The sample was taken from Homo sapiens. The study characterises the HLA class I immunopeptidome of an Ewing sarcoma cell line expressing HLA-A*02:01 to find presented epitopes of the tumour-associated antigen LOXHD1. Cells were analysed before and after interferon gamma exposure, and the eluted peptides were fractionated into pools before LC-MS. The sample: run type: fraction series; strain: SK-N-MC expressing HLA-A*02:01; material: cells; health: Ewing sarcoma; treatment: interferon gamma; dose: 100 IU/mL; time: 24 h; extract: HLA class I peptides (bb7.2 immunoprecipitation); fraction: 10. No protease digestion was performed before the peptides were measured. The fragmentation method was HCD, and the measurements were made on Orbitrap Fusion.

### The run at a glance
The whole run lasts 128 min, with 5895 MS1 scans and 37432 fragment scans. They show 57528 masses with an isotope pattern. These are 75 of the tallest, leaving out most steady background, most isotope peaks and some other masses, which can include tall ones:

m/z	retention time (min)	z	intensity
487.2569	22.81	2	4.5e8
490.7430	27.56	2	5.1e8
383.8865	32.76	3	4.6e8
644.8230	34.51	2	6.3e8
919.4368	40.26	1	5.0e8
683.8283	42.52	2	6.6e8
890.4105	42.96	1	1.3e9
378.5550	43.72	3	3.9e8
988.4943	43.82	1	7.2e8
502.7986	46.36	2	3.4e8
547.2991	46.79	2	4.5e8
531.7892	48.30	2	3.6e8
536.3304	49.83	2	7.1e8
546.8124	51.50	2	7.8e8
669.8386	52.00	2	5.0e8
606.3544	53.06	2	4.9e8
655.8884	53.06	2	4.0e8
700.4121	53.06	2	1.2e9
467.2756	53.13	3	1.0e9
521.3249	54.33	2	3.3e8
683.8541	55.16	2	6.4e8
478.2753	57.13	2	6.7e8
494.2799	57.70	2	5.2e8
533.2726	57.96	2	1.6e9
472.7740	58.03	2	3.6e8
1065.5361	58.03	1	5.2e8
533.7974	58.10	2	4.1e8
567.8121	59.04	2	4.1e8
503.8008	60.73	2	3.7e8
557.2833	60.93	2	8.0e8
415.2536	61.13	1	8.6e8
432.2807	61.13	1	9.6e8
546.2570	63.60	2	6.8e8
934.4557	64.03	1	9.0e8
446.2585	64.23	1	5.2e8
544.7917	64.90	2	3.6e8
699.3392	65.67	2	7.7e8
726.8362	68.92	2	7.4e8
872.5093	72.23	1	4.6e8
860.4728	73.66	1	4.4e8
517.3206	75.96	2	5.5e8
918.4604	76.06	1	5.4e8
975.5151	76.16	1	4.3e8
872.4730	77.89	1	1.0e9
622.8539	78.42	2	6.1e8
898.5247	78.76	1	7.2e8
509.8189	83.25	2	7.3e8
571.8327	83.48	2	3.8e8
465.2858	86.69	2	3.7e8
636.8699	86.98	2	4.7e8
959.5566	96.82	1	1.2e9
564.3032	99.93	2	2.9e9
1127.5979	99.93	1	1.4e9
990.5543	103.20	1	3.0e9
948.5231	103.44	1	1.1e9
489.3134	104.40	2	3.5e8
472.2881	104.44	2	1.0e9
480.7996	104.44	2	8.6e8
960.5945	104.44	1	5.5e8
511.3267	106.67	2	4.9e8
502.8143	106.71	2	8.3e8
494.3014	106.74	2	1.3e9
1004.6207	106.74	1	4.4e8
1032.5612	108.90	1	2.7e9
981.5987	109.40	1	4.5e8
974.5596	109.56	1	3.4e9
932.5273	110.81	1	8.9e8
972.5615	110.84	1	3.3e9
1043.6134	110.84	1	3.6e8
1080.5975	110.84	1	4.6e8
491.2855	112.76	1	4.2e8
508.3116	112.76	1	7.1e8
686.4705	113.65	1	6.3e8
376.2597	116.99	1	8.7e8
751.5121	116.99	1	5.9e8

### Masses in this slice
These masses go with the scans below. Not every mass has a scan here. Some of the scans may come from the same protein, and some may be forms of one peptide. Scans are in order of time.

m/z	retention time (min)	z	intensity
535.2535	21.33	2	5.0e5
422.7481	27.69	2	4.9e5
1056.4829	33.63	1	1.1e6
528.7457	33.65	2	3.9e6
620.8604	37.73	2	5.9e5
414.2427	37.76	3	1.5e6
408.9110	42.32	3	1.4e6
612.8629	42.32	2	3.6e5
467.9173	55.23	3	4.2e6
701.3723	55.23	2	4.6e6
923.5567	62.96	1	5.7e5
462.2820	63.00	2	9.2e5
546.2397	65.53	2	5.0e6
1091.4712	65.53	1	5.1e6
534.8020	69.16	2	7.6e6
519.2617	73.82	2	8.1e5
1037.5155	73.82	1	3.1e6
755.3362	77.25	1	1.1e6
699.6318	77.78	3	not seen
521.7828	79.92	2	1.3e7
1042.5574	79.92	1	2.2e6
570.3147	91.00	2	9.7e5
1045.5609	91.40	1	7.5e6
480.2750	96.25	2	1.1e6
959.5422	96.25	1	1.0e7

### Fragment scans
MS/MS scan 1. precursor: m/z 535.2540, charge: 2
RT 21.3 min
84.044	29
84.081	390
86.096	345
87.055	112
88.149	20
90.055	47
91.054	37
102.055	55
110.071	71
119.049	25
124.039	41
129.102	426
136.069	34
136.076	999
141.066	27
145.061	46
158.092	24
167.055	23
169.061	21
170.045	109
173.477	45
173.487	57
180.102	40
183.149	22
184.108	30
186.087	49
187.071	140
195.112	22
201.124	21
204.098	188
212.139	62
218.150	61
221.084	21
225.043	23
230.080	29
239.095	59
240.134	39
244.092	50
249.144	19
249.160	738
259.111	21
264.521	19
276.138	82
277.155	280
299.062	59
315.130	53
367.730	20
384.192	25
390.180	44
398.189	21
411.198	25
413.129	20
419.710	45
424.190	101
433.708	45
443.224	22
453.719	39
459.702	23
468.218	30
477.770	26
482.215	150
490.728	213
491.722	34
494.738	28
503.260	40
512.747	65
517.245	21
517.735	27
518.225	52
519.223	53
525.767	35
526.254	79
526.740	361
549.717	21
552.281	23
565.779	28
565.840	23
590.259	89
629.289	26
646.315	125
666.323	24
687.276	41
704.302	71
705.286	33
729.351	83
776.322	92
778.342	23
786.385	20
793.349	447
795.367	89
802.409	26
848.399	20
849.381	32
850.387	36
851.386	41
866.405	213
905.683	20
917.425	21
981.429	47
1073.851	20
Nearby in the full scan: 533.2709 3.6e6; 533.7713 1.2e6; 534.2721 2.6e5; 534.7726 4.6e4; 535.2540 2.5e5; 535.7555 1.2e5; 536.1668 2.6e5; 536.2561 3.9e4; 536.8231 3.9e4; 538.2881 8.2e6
Match: YIM[Oxidation]KNEANA
Confidence in the match: 0.99
Close rivals: none
From: RELT-like protein 1 (RELL1, Q8IUW5)
Marked peaks: 84.044 imm(E-H2O); 84.081 imm(K-NH3); 86.096 imm(L/I); 87.055 imm(N); 90.055 y1; 102.055 imm(E); 136.076 imm(Y); 186.087 y2-H2O; 187.071 y2-NH3; 204.098 y2; 244.092 int(NE); 249.160 a2; 276.138 int(M[Oxidation]K); 277.155 b2; 315.130 int(NEA); 390.180 int(M[Oxidation]KN); 398.189 b6++; 424.190 b3; 433.708 b7++; 443.224 int(KNEA); 453.719 y8++; 482.215 b8-NH3++; 490.728 b8++; 503.260 int(IM[Oxidation]KN); 518.225 y5; 519.223 int(M[Oxidation]KNE); 526.740 p-NH3++; 552.281 b4; 629.289 y6-NH3; 646.315 y6; 666.323 b5; 729.351 y7-CH4SO; 776.322 y7-NH3; 778.342 b6-NH3; 793.349 y7; 795.367 b6; 802.409 b7-CH4SO; 848.399 b7-H2O; 849.381 b7-NH3; 866.405 b7

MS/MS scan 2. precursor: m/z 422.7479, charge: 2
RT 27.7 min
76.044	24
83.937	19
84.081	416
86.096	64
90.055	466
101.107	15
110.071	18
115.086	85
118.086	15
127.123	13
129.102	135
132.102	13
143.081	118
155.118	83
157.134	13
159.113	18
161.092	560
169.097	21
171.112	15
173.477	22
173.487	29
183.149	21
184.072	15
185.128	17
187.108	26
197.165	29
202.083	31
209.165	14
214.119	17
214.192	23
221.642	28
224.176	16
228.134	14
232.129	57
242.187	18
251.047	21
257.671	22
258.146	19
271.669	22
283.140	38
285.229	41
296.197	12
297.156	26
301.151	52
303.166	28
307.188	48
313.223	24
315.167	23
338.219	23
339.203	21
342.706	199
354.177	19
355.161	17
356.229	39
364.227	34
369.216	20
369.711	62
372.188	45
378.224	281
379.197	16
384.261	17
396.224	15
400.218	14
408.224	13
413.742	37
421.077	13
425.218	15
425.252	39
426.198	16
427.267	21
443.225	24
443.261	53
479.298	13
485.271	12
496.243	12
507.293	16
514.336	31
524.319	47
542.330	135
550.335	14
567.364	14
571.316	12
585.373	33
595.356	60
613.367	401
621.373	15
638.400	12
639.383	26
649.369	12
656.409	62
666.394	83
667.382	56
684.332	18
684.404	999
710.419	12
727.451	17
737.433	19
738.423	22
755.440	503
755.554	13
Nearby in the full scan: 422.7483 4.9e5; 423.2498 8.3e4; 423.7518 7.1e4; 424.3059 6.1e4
Match: KLNSVAAAA
Confidence in the match: 0.99
Close rivals: none
From: Zinc finger protein 703 (ZNF703, Q9H7S9)
Marked peaks: 84.081 imm(K-NH3); 86.096 imm(L/I); 90.055 y1; 101.107 a1; 143.081 y2-H2O; 159.113 int(SV-CO); 161.092 y2; 169.097 int(SV-H2O); 171.112 int(VA); 184.072 int(NS-H2O); 187.108 int(SV); 202.083 int(NS); 214.119 y3-H2O; 214.192 a2; 224.176 b2-H2O; 228.134 int(LN); 232.129 y3; 242.187 b2; 258.146 int(SVA); 271.669 b5++; 283.140 int(NSV-H2O); 297.156 int(LNS-H2O); 301.151 int(NSV); 303.166 y4; 307.188 b6++; 315.167 int(LNS); 338.219 b3-H2O; 339.203 b3-NH3; 342.706 b7++; 356.229 b3; 369.216 b8-H2O++; 369.711 b8-NH3++; 372.188 int(NSVA); 378.224 b8++; 413.742 p-H2O++; 425.252 b4-H2O; 443.261 b4; 514.336 a5; 524.319 b5-H2O; 542.330 b5; 585.373 a6; 595.356 b6-H2O; 613.367 b6; 656.409 a7; 666.394 b7-H2O; 667.382 b7-NH3; 684.404 b7; 727.451 a8; 737.433 b8-H2O; 755.440 b8

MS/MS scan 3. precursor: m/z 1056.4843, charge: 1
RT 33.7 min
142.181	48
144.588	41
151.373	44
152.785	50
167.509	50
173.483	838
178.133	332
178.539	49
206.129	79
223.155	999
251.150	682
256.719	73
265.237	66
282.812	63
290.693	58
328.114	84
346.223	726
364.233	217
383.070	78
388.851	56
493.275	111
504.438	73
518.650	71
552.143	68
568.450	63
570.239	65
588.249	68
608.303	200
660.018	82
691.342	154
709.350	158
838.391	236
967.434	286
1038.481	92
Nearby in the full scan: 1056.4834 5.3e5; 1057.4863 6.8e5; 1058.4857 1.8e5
Match: HIIEDTEEA
Confidence in the match: 0.99
Close rivals: none
From: Methionine synthase (MTR, Q99707)
Marked peaks: 223.155 a2; 251.150 b2; 364.233 b3; 493.275 b4; 608.303 b5; 691.342 b6-H2O; 709.350 b6; 838.391 b7; 967.434 b8

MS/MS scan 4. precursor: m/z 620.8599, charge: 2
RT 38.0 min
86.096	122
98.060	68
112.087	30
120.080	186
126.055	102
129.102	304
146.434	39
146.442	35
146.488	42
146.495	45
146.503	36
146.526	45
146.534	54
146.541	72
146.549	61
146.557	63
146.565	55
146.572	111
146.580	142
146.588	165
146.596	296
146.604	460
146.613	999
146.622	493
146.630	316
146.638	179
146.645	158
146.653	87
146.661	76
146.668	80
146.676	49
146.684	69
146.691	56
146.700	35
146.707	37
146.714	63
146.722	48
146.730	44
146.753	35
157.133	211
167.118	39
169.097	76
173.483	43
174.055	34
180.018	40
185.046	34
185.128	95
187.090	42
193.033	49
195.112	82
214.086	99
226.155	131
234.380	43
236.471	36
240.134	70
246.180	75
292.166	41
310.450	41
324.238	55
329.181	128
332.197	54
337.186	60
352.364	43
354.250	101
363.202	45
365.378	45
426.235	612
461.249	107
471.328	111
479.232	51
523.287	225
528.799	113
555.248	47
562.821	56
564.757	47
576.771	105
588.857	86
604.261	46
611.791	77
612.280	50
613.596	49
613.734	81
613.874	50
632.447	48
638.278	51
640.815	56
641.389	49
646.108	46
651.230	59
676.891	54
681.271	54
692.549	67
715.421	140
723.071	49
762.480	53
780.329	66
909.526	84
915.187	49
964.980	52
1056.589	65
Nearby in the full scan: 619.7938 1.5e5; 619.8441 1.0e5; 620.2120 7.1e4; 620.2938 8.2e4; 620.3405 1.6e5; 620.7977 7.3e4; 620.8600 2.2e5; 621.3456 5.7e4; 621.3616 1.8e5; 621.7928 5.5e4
Match: ALFM[Oxidation]YKPKKV
Confidence in the match: 0.90
Close rivals: none
From: Solute carrier family 35 member B1 (SLC35B1, P78383)
Marked peaks: 86.096 imm(L/I); 120.080 imm(F); 157.133 a2; 167.118 b2-H2O; 185.128 b2; 246.180 y2; 332.197 b3; 471.328 y4; 479.232 b4; 528.799 y8++; 588.857 p-CH4SO++; 762.480 y6; 909.526 y7; 1056.589 y8

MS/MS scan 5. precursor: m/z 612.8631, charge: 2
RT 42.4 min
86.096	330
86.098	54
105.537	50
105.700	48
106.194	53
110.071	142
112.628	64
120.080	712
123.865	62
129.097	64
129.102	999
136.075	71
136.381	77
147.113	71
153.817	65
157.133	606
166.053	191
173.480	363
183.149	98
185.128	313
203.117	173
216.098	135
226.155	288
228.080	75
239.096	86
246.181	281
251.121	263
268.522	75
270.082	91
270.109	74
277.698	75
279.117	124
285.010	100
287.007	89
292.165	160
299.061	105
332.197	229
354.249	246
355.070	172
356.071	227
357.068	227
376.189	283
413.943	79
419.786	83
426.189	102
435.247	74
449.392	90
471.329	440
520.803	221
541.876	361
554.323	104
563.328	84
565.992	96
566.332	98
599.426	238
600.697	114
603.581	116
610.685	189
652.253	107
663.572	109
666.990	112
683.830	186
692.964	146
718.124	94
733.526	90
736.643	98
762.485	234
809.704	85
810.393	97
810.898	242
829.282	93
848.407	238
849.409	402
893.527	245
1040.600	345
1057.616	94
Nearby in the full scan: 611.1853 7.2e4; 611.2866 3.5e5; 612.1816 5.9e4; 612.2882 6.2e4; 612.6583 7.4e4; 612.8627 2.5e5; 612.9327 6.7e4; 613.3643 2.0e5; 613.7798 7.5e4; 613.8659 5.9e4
Against scan 4, the neutral mass is about 15.99 Da lighter. The peaks in common include that scan's b2, b3, y2, y4 and y6. Moved by the same mass, divided by the ion's charge: that scan's y7 to 893.527, y8 to 1040.600, y8++ to 520.803.
Match: ALFMYKPKKV
Confidence in the match: 0.99
Close rivals: none
From: Solute carrier family 35 member B1 (SLC35B1, P78383)
Marked peaks: 86.096 imm(L/I); 120.080 imm(F); 136.075 imm(Y); 157.133 a2; 185.128 b2; 246.181 y2; 332.197 b3; 354.249 int(KPK); 471.329 y4; 520.803 y8++; 554.323 b9++; 599.426 y5; 762.485 y6; 893.527 y7; 1040.600 y8

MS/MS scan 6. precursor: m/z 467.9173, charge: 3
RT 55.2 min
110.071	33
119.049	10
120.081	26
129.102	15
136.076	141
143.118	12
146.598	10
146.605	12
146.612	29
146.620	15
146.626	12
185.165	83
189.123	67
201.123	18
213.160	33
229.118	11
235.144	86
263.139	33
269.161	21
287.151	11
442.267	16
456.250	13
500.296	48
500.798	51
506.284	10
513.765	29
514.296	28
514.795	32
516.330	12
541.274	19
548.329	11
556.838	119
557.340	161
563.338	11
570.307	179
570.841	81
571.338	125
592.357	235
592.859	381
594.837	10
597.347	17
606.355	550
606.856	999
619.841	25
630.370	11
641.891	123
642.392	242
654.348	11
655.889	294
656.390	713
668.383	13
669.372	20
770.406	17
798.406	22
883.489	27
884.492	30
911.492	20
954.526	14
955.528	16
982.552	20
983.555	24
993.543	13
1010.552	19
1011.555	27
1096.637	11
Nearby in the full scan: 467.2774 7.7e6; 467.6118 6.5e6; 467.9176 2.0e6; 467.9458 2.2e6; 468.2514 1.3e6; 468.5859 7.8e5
Match: YVIDLEKGSQHL
Confidence in the match: 0.90
Close rivals: none
From: DNA replication complex GINS protein SLD5 (GINS4, Q9BRT9)
Marked peaks: 110.071 imm(H); 136.076 imm(Y); 235.144 a2; 263.139 b2; 269.161 y2; 456.250 y8++; 513.765 y9++; 541.274 y5; 570.307 y10++; 619.841 y11++; 669.372 y6; 798.406 y7; 911.492 y8

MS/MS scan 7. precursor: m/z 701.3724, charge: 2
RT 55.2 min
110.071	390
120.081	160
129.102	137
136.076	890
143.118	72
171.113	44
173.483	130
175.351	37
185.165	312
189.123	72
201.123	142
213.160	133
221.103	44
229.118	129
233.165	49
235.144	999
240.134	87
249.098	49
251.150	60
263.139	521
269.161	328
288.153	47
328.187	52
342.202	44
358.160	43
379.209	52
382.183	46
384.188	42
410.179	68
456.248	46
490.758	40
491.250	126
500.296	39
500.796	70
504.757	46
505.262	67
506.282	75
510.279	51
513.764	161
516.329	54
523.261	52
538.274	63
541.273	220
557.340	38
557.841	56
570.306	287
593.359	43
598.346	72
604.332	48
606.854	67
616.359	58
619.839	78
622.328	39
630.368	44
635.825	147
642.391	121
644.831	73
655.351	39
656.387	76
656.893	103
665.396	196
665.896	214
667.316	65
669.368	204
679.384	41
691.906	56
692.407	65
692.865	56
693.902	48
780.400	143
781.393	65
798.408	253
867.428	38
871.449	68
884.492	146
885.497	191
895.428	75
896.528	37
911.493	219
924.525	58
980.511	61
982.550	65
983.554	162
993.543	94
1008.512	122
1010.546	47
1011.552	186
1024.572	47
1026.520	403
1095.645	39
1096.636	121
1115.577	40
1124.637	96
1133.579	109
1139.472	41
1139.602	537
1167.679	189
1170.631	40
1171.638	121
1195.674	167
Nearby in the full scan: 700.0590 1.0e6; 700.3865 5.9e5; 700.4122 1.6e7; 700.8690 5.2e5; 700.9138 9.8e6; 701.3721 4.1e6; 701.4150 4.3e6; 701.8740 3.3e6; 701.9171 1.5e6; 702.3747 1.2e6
The same neutral mass as scan 6, at another charge and at about the same time. Shared peaks include scan 6's y5, y6, y7, y8, y8++, y9++, y10++ and y11++.
Match: YVIDLEKGSQHL
Confidence in the match: 0.99
Close rivals: none
From: DNA replication complex GINS protein SLD5 (GINS4, Q9BRT9)
Marked peaks: 110.071 imm(H); 136.076 imm(Y); 185.165 int(VI-CO); 201.123 int(ID-CO); 213.160 int(VI); 229.118 int(ID); 235.144 a2; 251.150 y2-H2O; 263.139 b2; 269.161 y2; 328.187 int(VID); 342.202 int(IDL); 358.160 int(DLE); 379.209 y3-H2O; 410.179 int(GSQH); 456.248 y8++; 491.250 b4; 504.757 y9-H2O++; 513.764 y9++; 523.261 y5-H2O; 541.273 y5; 570.306 y10++; 604.332 b5; 619.839 y11++; 635.825 b11++; 669.368 y6; 692.865 p-NH3++; 780.400 y7-H2O; 798.408 y7; 911.493 y8; 1008.512 y9-H2O; 1026.520 y9; 1115.577 b10-H2O; 1133.579 b10; 1139.602 y10

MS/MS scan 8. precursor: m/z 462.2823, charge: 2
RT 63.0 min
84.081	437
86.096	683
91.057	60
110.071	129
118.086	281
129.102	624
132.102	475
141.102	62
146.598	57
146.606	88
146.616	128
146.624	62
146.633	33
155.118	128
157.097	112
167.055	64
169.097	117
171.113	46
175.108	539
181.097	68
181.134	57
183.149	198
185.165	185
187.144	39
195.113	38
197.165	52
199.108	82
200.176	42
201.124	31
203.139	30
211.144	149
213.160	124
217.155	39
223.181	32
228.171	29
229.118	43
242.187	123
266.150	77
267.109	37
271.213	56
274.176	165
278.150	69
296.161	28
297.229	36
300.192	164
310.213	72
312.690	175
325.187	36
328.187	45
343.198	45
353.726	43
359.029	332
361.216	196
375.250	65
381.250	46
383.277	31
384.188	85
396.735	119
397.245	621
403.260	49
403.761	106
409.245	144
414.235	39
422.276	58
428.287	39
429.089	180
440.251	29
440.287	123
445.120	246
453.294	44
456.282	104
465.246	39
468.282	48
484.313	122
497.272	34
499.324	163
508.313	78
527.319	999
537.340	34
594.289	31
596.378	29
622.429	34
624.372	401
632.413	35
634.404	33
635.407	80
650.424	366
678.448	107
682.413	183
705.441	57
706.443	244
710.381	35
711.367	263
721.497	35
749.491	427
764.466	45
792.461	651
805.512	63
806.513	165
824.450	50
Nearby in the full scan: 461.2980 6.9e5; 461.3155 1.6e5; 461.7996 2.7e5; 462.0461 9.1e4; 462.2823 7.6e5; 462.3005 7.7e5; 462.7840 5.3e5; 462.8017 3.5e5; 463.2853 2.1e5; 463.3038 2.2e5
Match: KVDLAPPAL
Confidence in the match: 0.95
Close rivals: none
From: Guanine nucleotide-binding protein-like 1 (GNL1, P36915)
Marked peaks: 84.081 imm(K-NH3); 86.096 imm(L/I); 132.102 y1; 200.176 a2; 203.139 y2; 211.144 b2-NH3; 228.171 b2; 266.150 int(APP); 300.192 y3; 312.690 b6++; 325.187 b3-H2O; 328.187 int(VDL); 343.198 b3; 361.216 b7++; 396.735 b8++; 397.245 y4; 428.287 a4; 456.282 b4; 468.282 y5; 499.324 a5; 527.319 b5; 596.378 a6; 624.372 b6; 764.466 a8; 792.461 b8
Probable second peptide in the scan: KIPTPIVGV/2 at m/z 462.30, with 118.086 y1; 175.108 y2; 242.187 b2; 274.176 y3; 440.287 b4; 484.313 y5; 537.340 b5; 650.424 b6; 682.413 y7; 749.491 b7; 806.513 b8

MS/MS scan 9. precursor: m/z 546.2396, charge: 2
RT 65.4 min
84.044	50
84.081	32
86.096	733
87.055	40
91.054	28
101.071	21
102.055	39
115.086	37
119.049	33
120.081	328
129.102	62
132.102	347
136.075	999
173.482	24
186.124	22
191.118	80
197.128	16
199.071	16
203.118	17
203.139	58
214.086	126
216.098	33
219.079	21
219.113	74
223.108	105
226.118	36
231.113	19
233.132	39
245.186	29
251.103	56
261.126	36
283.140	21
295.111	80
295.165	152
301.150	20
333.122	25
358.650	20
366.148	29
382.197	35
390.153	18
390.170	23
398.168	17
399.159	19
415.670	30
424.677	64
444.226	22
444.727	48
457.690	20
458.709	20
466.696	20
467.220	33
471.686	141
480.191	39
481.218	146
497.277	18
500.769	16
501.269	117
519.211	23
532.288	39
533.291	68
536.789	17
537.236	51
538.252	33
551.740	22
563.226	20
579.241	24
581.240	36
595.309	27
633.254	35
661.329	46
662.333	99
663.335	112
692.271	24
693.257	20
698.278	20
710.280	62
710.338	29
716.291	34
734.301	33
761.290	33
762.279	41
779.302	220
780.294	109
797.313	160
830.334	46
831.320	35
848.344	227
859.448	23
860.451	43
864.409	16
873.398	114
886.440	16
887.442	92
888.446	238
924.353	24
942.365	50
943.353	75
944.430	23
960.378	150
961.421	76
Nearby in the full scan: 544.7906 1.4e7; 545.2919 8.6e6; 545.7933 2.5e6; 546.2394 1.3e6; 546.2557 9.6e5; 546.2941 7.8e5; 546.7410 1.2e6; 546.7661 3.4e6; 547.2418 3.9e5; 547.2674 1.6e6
Match: FM[Oxidation]ANTESYL
Confidence in the match: 0.99
Close rivals: none
From: DNA replication complex GINS protein SLD5 (GINS4, Q9BRT9)
Marked peaks: 84.044 imm(E-H2O); 86.096 imm(L/I); 87.055 imm(N); 102.055 imm(E); 120.081 imm(F); 132.102 y1; 136.075 imm(Y); 216.098 int(NT); 219.079 int(M[Oxidation]A); 223.108 int(SY-CO); 231.113 b2-CH4SO; 251.103 int(SY); 295.111 b2; 295.165 y2; 333.122 int(M[Oxidation]AN); 366.148 b3; 382.197 y3; 480.191 b4; 537.236 p-H2O++; 563.226 b5-H2O; 581.240 b5; 692.271 b6-H2O; 693.257 b6-NH3; 710.280 b6; 779.302 b7-H2O; 780.294 b7-NH3; 797.313 b7; 942.365 b8-H2O; 943.353 b8-NH3; 960.378 b8
Probable second peptide in the scan: M[Oxidation]LEENTNIL/2 at m/z 546.77, with 245.186 y2; 261.126 b2; 390.170 b3; 519.211 b4; 633.254 b5; 734.301 b6; 848.344 b7

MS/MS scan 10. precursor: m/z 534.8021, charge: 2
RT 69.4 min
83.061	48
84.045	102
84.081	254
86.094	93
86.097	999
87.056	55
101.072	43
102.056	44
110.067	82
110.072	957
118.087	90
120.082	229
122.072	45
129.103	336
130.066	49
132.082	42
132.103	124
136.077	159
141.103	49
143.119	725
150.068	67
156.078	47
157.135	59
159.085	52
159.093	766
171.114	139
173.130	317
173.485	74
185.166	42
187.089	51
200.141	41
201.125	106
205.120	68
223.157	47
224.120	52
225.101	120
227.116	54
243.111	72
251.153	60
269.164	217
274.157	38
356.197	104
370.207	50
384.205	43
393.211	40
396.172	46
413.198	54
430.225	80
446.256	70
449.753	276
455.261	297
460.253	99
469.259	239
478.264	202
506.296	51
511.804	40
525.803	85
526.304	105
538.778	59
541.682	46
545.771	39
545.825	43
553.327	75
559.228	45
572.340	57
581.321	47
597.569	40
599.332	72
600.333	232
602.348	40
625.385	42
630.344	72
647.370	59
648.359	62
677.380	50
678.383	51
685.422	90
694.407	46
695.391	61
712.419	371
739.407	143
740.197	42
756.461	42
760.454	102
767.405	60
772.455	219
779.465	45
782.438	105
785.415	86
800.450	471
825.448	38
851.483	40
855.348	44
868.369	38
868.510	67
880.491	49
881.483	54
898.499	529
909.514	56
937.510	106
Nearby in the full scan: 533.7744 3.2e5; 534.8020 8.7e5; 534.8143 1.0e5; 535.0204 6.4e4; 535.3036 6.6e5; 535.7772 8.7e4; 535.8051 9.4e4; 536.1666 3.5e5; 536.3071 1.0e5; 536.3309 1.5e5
Match: GLWSRISHL
Confidence in the match: 0.99
Close rivals: none
From: Torsin-1A-interacting protein 1 (TOR1AIP1, Q5JTV8) (or a close relative)
Marked peaks: 86.097 imm(L/I); 110.072 imm(H); 132.103 y1; 143.119 a2; 159.093 imm(W); 171.114 b2; 173.130 int(IS-CO); 201.125 int(IS); 225.101 int(SH); 251.153 y2-H2O; 269.164 y2; 356.197 y3; 430.225 int(WSR); 449.753 y7++; 460.253 b8-H2O++; 469.259 b8++; 506.296 y8++; 525.803 p-H2O++; 526.304 p-H2O++ M+1; 572.340 a5; 600.333 b5; 625.385 y5; 694.407 y6-H2O; 695.391 y6-NH3; 712.419 y6; 772.455 a7; 782.438 b7-H2O; 800.450 b7; 880.491 y7-H2O; 898.499 y7; 909.514 a8; 937.510 b8

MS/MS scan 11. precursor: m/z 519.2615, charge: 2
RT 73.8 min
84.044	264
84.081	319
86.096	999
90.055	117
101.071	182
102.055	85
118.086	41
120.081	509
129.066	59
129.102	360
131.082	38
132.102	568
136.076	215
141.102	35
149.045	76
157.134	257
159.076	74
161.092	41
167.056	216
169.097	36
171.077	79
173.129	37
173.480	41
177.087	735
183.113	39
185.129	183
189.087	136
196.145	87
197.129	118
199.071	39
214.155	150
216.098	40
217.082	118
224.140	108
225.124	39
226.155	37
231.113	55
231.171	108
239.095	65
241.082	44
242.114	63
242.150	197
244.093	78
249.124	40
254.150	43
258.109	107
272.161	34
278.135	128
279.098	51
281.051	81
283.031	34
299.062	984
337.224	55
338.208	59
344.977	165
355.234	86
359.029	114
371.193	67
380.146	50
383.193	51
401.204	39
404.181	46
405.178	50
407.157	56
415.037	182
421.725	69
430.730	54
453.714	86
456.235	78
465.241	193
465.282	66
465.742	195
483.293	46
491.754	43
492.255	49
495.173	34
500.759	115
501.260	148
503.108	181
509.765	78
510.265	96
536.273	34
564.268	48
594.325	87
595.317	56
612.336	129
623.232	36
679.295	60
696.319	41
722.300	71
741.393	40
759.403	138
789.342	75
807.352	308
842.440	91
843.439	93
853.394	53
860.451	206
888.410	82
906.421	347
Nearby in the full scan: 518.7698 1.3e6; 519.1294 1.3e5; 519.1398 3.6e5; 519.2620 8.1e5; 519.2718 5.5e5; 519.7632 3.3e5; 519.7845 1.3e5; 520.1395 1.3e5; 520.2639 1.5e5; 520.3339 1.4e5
Match: ALSEYDQVL
Confidence in the match: 0.99
Close rivals: none
From: Guanine nucleotide-binding protein subunit alpha-11 (GNA11, P29992) (or a close relative)
Marked peaks: 84.044 imm(E-H2O); 86.096 imm(L/I); 101.071 imm(Q); 102.055 imm(E); 132.102 y1; 136.076 imm(Y); 157.134 a2; 185.129 b2; 231.171 y2; 254.150 b3-H2O; 272.161 b3; 380.146 int(SEY); 383.193 b4-H2O; 401.204 b4; 407.157 int(YDQ); 495.173 int(SEYD); 536.273 a5; 564.268 b5; 679.295 b6; 789.342 b7-H2O; 807.352 b7; 853.394 y7; 888.410 b8-H2O; 906.421 b8
Probable second peptide in the scan: QLIQEFTSA/2 at m/z 518.77, with 90.055 y1; 177.087 y2; 242.150 b2; 278.135 y3; 355.234 b3; 483.293 b4; 612.336 b5; 759.403 b6; 860.451 b7

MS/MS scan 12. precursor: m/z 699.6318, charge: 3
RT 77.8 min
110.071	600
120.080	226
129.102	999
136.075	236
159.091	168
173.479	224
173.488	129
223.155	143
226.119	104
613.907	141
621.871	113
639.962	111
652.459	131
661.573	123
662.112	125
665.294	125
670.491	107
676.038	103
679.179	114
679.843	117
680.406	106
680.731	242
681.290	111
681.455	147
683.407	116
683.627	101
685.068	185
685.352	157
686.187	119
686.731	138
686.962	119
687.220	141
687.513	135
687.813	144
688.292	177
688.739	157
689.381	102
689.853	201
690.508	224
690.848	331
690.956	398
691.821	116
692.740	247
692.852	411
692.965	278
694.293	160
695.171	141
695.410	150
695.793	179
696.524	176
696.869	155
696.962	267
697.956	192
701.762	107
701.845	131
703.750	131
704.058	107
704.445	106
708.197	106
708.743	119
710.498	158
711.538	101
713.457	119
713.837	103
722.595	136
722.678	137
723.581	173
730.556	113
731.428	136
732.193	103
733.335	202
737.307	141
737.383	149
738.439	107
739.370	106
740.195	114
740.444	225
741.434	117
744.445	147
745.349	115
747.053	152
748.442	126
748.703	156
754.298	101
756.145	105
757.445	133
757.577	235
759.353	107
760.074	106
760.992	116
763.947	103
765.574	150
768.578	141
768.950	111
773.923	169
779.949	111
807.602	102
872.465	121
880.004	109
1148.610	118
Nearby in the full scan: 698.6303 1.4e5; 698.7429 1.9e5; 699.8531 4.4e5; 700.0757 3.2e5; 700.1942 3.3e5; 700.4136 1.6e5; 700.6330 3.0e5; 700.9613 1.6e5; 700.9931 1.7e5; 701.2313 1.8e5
Match: unknown

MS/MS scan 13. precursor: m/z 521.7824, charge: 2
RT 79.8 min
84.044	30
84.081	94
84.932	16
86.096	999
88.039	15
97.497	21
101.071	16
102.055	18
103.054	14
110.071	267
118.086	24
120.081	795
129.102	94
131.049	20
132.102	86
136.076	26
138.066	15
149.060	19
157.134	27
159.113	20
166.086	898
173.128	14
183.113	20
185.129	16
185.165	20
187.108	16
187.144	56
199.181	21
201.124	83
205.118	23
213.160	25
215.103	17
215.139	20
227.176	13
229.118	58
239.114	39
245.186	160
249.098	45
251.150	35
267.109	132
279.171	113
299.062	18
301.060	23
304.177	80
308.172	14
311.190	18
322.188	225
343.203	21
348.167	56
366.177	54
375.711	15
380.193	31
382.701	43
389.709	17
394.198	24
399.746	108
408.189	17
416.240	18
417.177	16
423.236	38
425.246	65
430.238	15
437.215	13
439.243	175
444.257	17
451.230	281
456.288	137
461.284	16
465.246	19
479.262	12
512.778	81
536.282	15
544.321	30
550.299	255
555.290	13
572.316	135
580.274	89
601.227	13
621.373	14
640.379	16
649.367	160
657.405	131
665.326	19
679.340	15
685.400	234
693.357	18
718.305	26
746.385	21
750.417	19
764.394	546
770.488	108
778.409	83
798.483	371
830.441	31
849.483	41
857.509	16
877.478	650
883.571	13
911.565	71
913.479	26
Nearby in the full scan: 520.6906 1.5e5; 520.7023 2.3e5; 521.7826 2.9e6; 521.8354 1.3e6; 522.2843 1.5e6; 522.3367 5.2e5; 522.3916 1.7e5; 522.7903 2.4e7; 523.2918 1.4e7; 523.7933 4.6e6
Match: ALHEVVDLF
Confidence in the match: 0.99
Close rivals: none
From: Translation initiation factor eIF2B subunit gamma (EIF2B3, Q9NR50)
Marked peaks: 84.044 imm(E-H2O); 86.096 imm(L/I); 88.039 imm(D); 102.055 imm(E); 110.071 imm(H); 120.081 imm(F); 157.134 a2; 166.086 y1; 185.129 b2; 187.108 int(VD-CO); 201.124 int(EV-CO); 215.103 int(VD); 229.118 int(EV); 239.114 int(HE-CO); 249.098 int(HE-H2O); 251.150 int(LH); 267.109 int(HE); 279.171 y2; 304.177 b3-H2O; 322.188 b3; 348.167 int(HEV-H2O); 366.177 int(HEV); 380.193 int(LHE); 382.701 b7++; 394.198 y3; 423.236 a4; 430.238 b8-H2O++; 439.243 b8++; 451.230 b4; 465.246 int(HEVV); 479.262 int(LHEV); 512.778 p-H2O++; 550.299 b5; 621.373 a6; 649.367 b6; 746.385 b7-H2O; 764.394 b7; 849.483 a8; 877.478 b8

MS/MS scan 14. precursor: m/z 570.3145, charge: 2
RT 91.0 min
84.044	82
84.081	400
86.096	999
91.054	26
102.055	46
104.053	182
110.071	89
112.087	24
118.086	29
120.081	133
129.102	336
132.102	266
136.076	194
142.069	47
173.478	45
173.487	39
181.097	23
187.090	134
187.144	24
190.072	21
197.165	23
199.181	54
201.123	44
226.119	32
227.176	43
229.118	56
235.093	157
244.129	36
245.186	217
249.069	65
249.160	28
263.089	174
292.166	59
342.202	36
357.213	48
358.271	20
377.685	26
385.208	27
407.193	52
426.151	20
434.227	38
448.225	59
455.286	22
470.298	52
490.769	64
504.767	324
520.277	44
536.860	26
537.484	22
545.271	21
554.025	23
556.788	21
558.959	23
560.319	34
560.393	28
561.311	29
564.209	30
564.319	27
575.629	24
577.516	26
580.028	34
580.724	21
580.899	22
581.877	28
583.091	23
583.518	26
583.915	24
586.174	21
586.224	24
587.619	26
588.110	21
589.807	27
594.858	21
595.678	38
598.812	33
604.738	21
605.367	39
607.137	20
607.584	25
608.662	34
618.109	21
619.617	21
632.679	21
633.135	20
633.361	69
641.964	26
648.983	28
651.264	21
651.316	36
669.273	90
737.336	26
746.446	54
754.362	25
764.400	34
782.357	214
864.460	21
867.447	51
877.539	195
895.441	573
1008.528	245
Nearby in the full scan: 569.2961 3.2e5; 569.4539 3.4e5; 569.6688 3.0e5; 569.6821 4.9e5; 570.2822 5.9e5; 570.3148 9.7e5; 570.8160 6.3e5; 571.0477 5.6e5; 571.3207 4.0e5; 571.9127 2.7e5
Match: MMYKDILLL
Confidence in the match: 0.99
Close rivals: none
From: Hepatocyte nuclear factor 4-gamma (HNF4G, Q14541)
Marked peaks: 84.081 imm(K-NH3); 86.096 imm(L/I); 104.053 imm(M); 132.102 y1; 136.076 imm(Y); 201.123 int(DI-CO); 227.176 y2-H2O; 229.118 int(DI); 235.093 a2; 244.129 int(KD); 245.186 y2; 263.089 b2; 292.166 int(YK); 342.202 int(DIL); 357.213 int(KDI); 358.271 y3; 407.193 int(YKD); 426.151 b3; 448.225 b7++; 455.286 int(DILL); 470.298 int(KDIL); 504.767 b8++; 520.277 int(YKDI); 561.311 p-H2O++; 651.264 b5-H2O; 669.273 b5; 754.362 a6; 782.357 b6; 867.447 a7; 877.539 y7; 895.441 b7; 1008.528 b8

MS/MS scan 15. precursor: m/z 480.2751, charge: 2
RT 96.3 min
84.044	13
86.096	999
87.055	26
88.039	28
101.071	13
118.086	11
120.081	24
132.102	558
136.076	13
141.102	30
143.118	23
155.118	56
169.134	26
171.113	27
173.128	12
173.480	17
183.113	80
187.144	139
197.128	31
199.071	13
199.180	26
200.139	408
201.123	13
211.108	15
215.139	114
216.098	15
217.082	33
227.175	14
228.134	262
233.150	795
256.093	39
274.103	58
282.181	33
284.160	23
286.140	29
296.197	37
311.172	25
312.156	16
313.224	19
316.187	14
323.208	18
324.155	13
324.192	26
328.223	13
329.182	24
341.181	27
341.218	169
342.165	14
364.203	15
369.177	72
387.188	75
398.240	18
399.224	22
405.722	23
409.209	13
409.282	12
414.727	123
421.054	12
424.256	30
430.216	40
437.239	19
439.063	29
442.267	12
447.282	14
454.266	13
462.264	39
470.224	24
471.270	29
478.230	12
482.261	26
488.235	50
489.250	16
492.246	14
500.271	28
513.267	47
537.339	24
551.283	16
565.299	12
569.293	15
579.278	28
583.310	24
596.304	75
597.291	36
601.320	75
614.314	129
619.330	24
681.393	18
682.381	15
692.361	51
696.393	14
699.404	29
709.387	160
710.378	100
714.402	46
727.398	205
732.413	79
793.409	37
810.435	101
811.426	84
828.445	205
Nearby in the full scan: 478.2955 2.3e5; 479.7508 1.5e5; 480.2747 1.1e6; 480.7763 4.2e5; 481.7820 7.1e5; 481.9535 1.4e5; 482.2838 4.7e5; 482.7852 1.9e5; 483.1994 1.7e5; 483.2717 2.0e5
Match: NLLGDTITL
Confidence in the match: 0.99
Close rivals: none
From: GTPase-activating Rap/Ran-GAP domain-like protein 3 (GARNL3, Q5VVW2)
Marked peaks: 86.096 imm(L/I); 87.055 a1; 88.039 imm(D); 132.102 y1; 143.118 int(LG-CO); 171.113 int(LG); 199.071 int(DT-H2O); 199.180 int(LL-CO); 200.139 a2; 211.108 b2-NH3; 215.139 y2-H2O; 217.082 int(DT); 227.175 int(LL); 228.134 b2; 233.150 y2; 256.093 int(GDT-H2O); 274.103 int(GDT); 286.140 int(LGD); 313.224 a3; 316.187 int(TIT); 323.208 b3-H2O; 324.192 b3-NH3; 328.223 y3-H2O; 341.218 b3; 387.188 int(LGDT); 398.240 b4; 399.224 int(LLGD); 447.282 y4; 471.270 p-H2O++; 513.267 b5; 596.304 b6-H2O; 597.291 b6-NH3; 601.320 y6-H2O; 614.314 b6; 619.330 y6; 699.404 a7; 709.387 b7-H2O; 710.378 b7-NH3; 714.402 y7-H2O; 727.398 b7; 732.413 y7; 810.435 b8-H2O; 811.426 b8-NH3; 828.445 b8

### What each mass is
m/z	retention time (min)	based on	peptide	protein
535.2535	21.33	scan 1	YIM[Oxidation]KNEANA	RELL1
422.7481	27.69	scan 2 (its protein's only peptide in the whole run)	KLNSVAAAA	ZNF703 (rests on one peptide)
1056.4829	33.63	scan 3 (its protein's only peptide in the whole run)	HIIEDTEEA	MTR (rests on one peptide)
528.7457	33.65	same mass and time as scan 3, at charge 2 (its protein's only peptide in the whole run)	HIIEDTEEA	MTR (rests on one peptide)
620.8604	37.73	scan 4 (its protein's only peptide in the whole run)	ALFM[Oxidation]YKPKKV	SLC35B1 (rests on one peptide)
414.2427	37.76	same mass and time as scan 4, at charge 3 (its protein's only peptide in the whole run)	ALFM[Oxidation]YKPKKV	SLC35B1 (rests on one peptide)
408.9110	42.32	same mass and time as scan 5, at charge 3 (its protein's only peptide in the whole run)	ALFMYKPKKV	SLC35B1 (rests on one peptide)
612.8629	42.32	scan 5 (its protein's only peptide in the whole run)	ALFMYKPKKV	SLC35B1 (rests on one peptide)
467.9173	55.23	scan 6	YVIDLEKGSQHL	GINS4
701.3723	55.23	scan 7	YVIDLEKGSQHL	GINS4
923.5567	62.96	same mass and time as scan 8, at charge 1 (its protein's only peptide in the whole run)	KVDLAPPAL	GNL1 (rests on one peptide)
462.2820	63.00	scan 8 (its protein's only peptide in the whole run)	KVDLAPPAL	GNL1 (rests on one peptide)
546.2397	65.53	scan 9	FM[Oxidation]ANTESYL	GINS4
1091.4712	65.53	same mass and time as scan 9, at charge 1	FM[Oxidation]ANTESYL	GINS4
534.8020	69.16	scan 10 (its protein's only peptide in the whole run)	GLWSRISHL	TOR1AIP1 (or a close relative) (rests on one peptide)
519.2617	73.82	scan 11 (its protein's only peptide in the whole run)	ALSEYDQVL	GNA11 (or a close relative) (rests on one peptide)
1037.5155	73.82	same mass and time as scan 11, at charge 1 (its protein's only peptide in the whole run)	ALSEYDQVL	GNA11 (or a close relative) (rests on one peptide)
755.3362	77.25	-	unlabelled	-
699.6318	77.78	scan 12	unlabelled	-
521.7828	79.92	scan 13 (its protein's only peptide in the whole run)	ALHEVVDLF	EIF2B3 (rests on one peptide)
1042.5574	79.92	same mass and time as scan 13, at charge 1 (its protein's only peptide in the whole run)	ALHEVVDLF	EIF2B3 (rests on one peptide)
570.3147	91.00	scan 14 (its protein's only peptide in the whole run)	MMYKDILLL	HNF4G (rests on one peptide)
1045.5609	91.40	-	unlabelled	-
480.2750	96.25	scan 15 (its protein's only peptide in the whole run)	NLLGDTITL	GARNL3 (rests on one peptide)
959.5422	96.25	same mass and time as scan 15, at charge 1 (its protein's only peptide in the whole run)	NLLGDTITL	GARNL3 (rests on one peptide)

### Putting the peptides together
- Scans 6, 7 and 9: 2 peptides of DNA replication complex GINS protein SLD5 (GINS4, Q9BRT9). These scans cover residues 133-141 and 194-205 of its 223 residues.